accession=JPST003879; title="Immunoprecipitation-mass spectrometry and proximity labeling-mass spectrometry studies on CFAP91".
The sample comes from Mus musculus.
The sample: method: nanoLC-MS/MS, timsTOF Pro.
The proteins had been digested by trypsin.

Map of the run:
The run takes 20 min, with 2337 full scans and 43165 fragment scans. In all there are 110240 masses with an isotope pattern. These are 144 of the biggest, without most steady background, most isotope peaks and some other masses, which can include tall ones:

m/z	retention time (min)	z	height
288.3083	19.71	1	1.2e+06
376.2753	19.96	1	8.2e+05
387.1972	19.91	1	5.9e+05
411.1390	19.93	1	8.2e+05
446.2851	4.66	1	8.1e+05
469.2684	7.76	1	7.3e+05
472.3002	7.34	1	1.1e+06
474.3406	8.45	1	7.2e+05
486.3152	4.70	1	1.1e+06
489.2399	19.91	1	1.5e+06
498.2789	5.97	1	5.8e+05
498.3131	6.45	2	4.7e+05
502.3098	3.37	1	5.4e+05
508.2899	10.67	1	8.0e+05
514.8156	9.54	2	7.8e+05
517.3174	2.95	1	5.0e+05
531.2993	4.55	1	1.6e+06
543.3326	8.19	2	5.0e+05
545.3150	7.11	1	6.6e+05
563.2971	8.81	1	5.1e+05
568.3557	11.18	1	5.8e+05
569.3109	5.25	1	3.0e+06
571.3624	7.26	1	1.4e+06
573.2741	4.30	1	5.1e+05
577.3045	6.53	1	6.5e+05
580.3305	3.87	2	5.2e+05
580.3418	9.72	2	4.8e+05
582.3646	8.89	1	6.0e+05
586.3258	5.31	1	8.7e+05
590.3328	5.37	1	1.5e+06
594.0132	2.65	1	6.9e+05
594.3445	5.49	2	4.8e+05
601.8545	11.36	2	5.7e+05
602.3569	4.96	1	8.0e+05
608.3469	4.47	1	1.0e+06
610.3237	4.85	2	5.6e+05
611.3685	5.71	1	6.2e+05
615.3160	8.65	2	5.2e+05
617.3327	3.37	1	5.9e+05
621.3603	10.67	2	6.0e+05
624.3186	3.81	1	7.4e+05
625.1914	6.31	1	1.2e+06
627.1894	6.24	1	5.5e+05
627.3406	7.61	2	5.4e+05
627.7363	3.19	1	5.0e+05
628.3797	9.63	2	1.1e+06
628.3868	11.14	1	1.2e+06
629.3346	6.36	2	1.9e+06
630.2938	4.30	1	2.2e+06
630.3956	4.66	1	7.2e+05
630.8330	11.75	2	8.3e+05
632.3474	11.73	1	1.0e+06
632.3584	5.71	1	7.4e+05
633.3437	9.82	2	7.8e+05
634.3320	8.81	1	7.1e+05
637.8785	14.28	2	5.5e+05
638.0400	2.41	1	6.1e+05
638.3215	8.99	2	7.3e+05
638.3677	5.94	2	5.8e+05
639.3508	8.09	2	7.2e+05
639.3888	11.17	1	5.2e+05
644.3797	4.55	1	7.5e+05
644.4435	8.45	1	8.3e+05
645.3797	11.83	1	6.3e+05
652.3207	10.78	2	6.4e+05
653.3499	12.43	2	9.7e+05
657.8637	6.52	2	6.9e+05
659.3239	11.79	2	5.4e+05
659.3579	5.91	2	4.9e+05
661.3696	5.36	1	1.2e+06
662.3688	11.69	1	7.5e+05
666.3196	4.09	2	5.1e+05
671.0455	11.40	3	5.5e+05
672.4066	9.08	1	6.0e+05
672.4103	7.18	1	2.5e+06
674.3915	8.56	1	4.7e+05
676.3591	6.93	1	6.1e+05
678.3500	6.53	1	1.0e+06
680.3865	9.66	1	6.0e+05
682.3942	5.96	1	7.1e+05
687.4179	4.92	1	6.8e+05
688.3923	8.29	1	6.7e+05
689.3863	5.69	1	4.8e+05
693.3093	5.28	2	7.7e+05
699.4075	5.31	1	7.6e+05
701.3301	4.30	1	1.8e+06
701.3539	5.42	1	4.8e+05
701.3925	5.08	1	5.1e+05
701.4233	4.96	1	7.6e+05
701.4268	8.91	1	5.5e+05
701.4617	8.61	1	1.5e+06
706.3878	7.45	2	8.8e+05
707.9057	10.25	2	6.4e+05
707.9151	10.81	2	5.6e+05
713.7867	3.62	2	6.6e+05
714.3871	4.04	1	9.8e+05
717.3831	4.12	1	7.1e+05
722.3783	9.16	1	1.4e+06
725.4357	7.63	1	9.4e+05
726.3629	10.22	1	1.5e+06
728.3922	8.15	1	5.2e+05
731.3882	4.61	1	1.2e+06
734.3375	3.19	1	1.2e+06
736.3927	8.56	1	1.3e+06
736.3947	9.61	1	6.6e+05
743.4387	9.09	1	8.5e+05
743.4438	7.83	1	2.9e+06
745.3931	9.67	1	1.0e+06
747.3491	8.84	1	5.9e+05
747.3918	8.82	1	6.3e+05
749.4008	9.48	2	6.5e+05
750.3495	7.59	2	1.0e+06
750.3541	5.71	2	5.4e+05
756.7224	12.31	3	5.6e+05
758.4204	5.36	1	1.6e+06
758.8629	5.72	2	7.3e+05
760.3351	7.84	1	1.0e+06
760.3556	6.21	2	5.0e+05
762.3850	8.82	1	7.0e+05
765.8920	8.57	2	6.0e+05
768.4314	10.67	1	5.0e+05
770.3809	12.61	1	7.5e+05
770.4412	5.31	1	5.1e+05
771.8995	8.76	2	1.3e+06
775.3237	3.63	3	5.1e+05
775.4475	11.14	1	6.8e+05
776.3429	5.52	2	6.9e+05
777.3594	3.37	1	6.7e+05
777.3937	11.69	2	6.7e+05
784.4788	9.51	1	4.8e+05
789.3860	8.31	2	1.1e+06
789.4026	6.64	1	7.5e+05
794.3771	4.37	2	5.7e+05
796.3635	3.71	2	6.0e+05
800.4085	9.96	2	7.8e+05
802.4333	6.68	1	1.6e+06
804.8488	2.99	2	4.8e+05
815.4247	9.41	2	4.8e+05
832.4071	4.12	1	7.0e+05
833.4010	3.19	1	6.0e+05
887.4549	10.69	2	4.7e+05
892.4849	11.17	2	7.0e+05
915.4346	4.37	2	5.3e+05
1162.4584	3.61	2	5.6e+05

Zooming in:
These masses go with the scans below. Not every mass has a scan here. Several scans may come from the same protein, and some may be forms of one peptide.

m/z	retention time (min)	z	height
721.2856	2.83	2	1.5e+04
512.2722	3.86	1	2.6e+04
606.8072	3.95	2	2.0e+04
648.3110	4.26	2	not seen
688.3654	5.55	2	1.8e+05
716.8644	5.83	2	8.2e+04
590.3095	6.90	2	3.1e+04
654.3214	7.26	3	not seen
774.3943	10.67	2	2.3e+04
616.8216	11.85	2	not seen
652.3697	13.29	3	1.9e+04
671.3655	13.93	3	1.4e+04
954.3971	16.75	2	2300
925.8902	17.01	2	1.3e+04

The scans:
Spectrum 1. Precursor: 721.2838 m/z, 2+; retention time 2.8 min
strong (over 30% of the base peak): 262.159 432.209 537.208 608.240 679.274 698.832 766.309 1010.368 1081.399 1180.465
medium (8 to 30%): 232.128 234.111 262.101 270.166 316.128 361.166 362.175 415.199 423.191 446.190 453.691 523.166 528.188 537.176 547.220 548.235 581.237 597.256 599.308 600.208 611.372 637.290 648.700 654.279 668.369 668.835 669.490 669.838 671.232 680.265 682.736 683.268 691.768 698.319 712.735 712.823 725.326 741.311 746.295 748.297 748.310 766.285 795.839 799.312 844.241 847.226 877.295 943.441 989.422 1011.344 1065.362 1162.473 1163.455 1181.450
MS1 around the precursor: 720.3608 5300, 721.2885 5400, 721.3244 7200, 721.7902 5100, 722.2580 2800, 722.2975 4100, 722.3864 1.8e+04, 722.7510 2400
Interpretation: TC[Carbamidomethyl]VADESAAN[Deamidated]C[Carbamidomethyl]DK (95%)
Peak identities: 537.208 [y4], 608.240 [y5], 679.274 [y6], 766.309 [y7], 1010.368 [y9], 1081.399 [y10], 1180.465 [y11], 547.220 [b5], 748.297 [y7-H2O], 1162.473 [y11-H2O], 1163.455 [y11-NH3]

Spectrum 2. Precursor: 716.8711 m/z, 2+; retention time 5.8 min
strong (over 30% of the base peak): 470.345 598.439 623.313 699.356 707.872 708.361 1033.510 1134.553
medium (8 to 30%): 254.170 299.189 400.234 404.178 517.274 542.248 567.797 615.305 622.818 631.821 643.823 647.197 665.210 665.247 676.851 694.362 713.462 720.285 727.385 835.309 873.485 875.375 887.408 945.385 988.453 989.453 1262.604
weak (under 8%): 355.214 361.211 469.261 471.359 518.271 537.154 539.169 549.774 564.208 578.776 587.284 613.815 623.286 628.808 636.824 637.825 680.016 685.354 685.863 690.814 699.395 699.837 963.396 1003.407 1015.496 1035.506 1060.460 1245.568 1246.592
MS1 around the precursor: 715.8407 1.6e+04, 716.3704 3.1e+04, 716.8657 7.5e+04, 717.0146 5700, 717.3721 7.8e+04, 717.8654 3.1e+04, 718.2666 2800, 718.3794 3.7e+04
Interpretation: [Carbamidomethyl]-LQTC[Carbamidomethyl]C[Carbamidomethyl]DKPLLK (90%)
Peak identities: 470.345 [y4], 598.439 [y5], 713.462 [y6], 873.485 [y7], 1033.510 [y8], 517.274 [y8^2], 1134.553 [y9], 567.797 [y9^2], 1262.604 [y10], 631.821 [y10^2], 720.285 [b5], 835.309 [b6], 963.396 [b7], 1060.460 [b8], 587.284 [b9^2], 643.823 [b10^2], 1015.496 [y8-H2O], 622.818 [y10-H2O^2], 623.313 [y10-NH3^2], 542.248 [b4-H2O], 945.385 [b7-H2O], 707.872 [prec-H2O^2], 708.361 [prec-NH3^2]

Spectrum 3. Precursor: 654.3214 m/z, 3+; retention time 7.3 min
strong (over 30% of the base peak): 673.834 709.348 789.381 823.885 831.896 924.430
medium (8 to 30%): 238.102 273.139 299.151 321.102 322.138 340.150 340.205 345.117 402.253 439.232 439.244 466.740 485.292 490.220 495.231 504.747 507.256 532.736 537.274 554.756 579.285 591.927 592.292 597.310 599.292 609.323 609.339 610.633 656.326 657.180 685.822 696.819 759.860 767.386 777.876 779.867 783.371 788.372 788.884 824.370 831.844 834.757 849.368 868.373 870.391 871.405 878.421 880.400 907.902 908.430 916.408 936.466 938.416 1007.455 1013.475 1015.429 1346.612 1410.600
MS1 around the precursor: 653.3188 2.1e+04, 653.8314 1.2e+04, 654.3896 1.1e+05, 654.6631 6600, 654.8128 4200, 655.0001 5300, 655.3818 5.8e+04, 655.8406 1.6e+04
Interpretation: LGQSGTAPLEHC[Carbamidomethyl]TAVYEK (99%)
Peak identities: 609.323 [y5], 870.391 [y7], 1007.455 [y8], 673.834 [y11^2], 709.348 [y12^2], 759.860 [y13^2], 788.372 [y14^2], 831.896 [y15^2], 924.430 [y17^2], 592.292 [y5-NH3], 495.231 [y8-H2O^2], 779.867 [y14-NH3^2], 597.310 [b7-H2O], 936.466 [b10-H2O], 537.274 [b11-H2O^2]

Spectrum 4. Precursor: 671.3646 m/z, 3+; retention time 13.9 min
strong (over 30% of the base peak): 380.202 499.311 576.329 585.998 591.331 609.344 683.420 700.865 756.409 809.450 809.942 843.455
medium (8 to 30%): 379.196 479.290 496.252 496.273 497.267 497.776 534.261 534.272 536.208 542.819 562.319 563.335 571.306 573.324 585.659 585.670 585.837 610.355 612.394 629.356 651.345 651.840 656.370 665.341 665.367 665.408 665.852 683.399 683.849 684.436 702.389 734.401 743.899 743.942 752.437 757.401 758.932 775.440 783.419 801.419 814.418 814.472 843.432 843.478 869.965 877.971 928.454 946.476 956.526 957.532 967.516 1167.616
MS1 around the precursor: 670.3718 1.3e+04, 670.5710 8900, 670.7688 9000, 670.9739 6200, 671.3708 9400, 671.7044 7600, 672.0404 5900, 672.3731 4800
Interpretation: [Carbamidomethyl]-SLHTLFGDKLC[Carbamidomethyl]AIPNLR (55%); or SLH[Carbamidomethyl]TLFGDKLC[Carbamidomethyl]AIPNLR (10%)
Same sequence; the site is what is uncertain.
Peak identities, taking the likeliest candidate: 499.311 [y4], 612.394 [y5], 683.420 [y6], 843.455 [y7], 956.526 [y8], 542.819 [y9^2], 702.389 [y12^2], 758.932 [y13^2], 809.450 [y14^2], 877.971 [y15^2], 585.659 [y15^3], 496.252 [b4], 609.344 [b5], 756.409 [b6], 928.454 [b8], 665.341 [b11^2], 700.865 [b12^2], 757.401 [b13^2], 591.331 [b5-H2O], 576.329 [b10-H2O^2], 665.367 [prec-H2O^3]

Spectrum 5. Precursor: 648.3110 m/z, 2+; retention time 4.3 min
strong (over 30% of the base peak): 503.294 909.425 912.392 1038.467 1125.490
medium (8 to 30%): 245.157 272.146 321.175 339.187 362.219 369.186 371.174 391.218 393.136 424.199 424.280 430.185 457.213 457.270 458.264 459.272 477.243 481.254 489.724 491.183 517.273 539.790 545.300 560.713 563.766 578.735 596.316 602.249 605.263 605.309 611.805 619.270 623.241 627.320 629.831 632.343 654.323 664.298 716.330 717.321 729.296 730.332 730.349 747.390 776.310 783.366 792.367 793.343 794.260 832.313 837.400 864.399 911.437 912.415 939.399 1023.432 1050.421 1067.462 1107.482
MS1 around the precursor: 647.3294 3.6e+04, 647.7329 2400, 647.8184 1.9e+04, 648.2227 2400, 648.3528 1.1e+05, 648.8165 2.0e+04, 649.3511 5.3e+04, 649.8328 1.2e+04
Interpretation: [Carbamidomethyl]-LSEYNEPGTTK (80%)
Peak identities: 909.425 [y8], 1038.467 [y9], 1125.490 [y10], 664.298 [b5], 793.343 [b6], 1107.482 [y10-H2O], 776.310 [b6-NH3]

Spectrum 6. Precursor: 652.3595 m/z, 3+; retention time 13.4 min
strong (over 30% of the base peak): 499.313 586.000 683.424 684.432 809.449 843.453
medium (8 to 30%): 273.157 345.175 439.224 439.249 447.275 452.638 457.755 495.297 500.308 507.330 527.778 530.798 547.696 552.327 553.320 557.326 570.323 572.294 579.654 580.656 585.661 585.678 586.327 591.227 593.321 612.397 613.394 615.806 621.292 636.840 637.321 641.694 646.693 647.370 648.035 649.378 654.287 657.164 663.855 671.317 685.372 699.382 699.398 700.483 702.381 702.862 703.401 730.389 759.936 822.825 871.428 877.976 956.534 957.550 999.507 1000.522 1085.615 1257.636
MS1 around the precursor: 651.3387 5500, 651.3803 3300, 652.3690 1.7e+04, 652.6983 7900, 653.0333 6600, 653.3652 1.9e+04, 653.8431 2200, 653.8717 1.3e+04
Interpretation: SLHTLFGDKLC[Carbamidomethyl]AIPNLR (99%)
Peak identities: 683.424 [y6], 843.453 [y7], 956.534 [y8], 702.381 [y12^2], 809.449 [y14^2], 877.976 [y15^2], 439.224 [b4], 699.382 [b6], 871.428 [b8], 999.507 [b9], 646.693 [prec-NH3^3]

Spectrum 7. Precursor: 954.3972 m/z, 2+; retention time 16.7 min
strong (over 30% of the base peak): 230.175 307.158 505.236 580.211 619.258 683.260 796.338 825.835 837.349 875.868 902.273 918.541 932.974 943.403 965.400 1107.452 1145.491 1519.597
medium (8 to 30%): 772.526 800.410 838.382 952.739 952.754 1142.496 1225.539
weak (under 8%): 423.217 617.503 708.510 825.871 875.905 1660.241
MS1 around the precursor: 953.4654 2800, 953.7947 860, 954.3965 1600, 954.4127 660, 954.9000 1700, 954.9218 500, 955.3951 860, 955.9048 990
Interpretation: [Carbamidomethyl]-TVMDDFAQFLDTC[Carbamidomethyl]C[Carbamidomethyl]K (65%)
Peak identities: 683.260 [y5], 796.338 [y6], 943.403 [y7], 1142.496 [y9], 1519.597 [y12], 825.835 [y13^2], 837.349 [b7], 965.400 [b8], 1225.539 [b10]

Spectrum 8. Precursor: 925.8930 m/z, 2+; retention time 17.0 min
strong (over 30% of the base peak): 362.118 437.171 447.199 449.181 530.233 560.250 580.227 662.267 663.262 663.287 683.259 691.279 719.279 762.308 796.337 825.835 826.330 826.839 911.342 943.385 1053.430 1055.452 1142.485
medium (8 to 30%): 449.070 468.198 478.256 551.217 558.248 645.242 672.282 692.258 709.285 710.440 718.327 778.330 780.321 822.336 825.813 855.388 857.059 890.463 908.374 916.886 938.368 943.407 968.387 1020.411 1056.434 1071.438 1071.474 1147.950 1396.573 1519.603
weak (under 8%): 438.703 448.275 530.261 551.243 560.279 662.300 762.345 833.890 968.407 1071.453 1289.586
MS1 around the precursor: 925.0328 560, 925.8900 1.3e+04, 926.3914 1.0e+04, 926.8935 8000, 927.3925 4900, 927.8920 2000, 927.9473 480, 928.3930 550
Interpretation: TVMDDFAQFLDTC[Carbamidomethyl]C[Carbamidomethyl]K (99%)
Peak identities: 683.259 [y5], 796.337 [y6], 943.407 [y7], 1071.453 [y8], 1142.485 [y9], 1289.586 [y10], 1519.603 [y12], 825.835 [y13^2], 447.199 [b4], 709.285 [b6], 780.321 [b7], 908.374 [b8], 1055.452 [b9], 778.330 [y6-H2O], 1053.430 [y8-H2O], 691.279 [b6-H2O], 762.308 [b7-H2O], 916.886 [prec-H2O^2], 826.330 [y13^2 13C], 826.839 [y13^2 13C2]

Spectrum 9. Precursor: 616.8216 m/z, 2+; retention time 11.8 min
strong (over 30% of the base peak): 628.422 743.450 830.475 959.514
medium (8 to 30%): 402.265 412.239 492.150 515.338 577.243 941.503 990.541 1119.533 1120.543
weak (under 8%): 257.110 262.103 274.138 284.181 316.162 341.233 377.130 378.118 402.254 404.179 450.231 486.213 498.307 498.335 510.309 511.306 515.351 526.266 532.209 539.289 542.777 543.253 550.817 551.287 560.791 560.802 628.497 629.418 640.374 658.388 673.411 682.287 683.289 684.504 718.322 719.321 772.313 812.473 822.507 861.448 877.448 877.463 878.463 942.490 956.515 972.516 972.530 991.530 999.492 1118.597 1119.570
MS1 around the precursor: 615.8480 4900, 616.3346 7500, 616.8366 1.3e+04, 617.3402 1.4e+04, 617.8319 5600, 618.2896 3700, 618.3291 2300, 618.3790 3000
Interpretation: IC[Carbamidomethyl]ESDLLNLR (99%)
Peak identities: 402.254 [y3], 515.338 [y4], 628.422 [y5], 743.450 [y6], 830.475 [y7], 959.514 [y8], 1119.533 [y9], 718.322 [b6], 498.307 [y4-NH3], 812.473 [y7-H2O], 941.503 [y8-H2O], 942.490 [y8-NH3], 551.287 [y9-H2O^2], 1120.543 [y9 13C]

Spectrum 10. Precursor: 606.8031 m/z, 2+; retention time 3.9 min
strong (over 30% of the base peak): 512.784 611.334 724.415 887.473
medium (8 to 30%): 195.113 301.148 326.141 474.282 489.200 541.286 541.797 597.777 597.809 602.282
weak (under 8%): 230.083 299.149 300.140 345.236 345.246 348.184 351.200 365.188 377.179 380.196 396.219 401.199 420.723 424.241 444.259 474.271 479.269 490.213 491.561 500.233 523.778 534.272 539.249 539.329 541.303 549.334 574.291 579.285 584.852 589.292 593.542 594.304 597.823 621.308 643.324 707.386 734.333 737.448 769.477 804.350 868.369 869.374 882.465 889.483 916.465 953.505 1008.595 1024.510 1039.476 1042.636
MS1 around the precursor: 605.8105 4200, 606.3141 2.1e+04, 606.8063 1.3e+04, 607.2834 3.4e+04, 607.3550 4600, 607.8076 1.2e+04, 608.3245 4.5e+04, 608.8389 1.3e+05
Interpretation: MGHYLHEVAR (99%)
Peak identities: 474.271 [y4], 611.334 [y5], 724.415 [y6], 887.473 [y7], 512.784 [y8^2], 541.286 [y9^2], 489.200 [b4], 602.282 [b5], 868.369 [b7], 594.304 [y5-NH3], 707.386 [y6-NH3], 597.809 [prec-H2O^2], 380.196 [int(LHE)], 479.269 [int(LHEV)]

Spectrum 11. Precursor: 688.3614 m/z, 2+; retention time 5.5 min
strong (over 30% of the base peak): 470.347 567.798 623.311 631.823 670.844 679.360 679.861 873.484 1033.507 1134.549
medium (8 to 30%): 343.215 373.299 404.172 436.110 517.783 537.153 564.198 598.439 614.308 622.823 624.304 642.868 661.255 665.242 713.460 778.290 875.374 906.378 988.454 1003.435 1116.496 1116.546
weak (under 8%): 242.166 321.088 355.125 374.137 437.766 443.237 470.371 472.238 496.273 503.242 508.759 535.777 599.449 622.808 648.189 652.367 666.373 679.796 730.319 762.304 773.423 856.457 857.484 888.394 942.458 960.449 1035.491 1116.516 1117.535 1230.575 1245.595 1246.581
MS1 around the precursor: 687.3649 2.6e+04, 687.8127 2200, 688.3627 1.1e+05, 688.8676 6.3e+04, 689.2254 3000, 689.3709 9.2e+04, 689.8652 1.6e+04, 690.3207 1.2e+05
Relative to scan 2, this peptide measures about 57.02 Da lighter. The peaks in common include that scan's y5, y6, y7, y8, y9 and y10^2. Shifted by that mass: scan 2's b6 to 778.290, b7 to 906.378, b8 to 1003.435.
Interpretation: LQTC[Carbamidomethyl]C[Carbamidomethyl]DKPLLK (99%)
Peak identities: 598.439 [y5], 713.460 [y6], 873.484 [y7], 1033.507 [y8], 1134.549 [y9], 631.823 [y10^2], 778.290 [b6], 906.378 [b7], 1003.435 [b8], 1116.516 [b9], 856.457 [y7-NH3], 508.759 [y8-NH3^2], 1116.546 [y9-H2O], 1117.535 [y9-NH3], 1245.595 [y10-NH3], 622.808 [y10-H2O^2], 623.311 [y10-NH3^2], 679.360 [prec-H2O^2], 679.861 [prec-H2O^2 13C]

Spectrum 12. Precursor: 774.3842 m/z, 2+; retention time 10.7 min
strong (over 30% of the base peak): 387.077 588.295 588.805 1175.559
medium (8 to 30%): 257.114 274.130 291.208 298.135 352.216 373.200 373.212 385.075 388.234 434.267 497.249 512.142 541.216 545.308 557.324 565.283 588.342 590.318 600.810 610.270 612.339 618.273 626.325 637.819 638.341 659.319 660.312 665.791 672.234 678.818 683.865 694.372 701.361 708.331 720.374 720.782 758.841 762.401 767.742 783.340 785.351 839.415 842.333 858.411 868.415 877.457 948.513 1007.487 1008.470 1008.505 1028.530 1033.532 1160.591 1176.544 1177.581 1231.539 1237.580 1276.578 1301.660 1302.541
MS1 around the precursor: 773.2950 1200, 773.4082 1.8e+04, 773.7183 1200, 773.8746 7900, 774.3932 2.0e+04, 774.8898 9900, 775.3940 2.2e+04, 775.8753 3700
Interpretation: LC[Carbamidomethyl]VPAMNVNDSVTK (90%)
Peak identities: 434.267 [y4], 762.401 [y7], 1007.487 [y9], 1175.559 [y11], 588.295 [y11^2], 637.819 [y12^2], 868.415 [b8-NH3]

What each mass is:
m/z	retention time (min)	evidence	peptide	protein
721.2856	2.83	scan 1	TC[Carbamidomethyl]VADESAAN[Deamidated]C[Carbamidomethyl]DK	Alb
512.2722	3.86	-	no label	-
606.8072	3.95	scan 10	MGHYLHEVAR	Alb
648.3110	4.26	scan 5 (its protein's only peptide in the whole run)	[Carbamidomethyl]-LSEYNEPGTTK (uncertain)	Lypd10, if the peptide is right (rests on one peptide)
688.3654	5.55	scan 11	LQTC[Carbamidomethyl]C[Carbamidomethyl]DKPLLK	Alb
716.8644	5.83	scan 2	[Carbamidomethyl]-LQTC[Carbamidomethyl]C[Carbamidomethyl]DKPLLK	Alb
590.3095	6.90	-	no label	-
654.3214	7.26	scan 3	LGQSGTAPLEHC[Carbamidomethyl]TAVYEK	Tktl2
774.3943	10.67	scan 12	LC[Carbamidomethyl]VPAMNVNDSVTK	Ahcyl1 (or a close relative)
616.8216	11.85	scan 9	IC[Carbamidomethyl]ESDLLNLR	Tktl2
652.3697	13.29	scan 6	SLHTLFGDKLC[Carbamidomethyl]AIPNLR	Alb
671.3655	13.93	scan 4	[Carbamidomethyl]-SLHTLFGDKLC[Carbamidomethyl]AIPNLR (uncertain)	Alb, if the peptide is right
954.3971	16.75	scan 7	[Carbamidomethyl]-TVMDDFAQFLDTC[Carbamidomethyl]C[Carbamidomethyl]K (uncertain)	Alb, if the peptide is right
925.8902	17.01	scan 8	TVMDDFAQFLDTC[Carbamidomethyl]C[Carbamidomethyl]K	Alb

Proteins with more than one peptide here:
- Scans 1, 2, 6, 8, 10 and 11: 5 peptides of Albumin (Alb, P07724). These scans cover residues 76-105, 159-168, 299-309 and 570-584 of its 608 residues. Scans 4 and 7 may belong here too.
- Scans 3 and 9: 2 peptides of Transketolase-like protein 2 (Tktl2, Q9D4D4). These scans cover residues 94-103 and 189-206 of its 627 residues.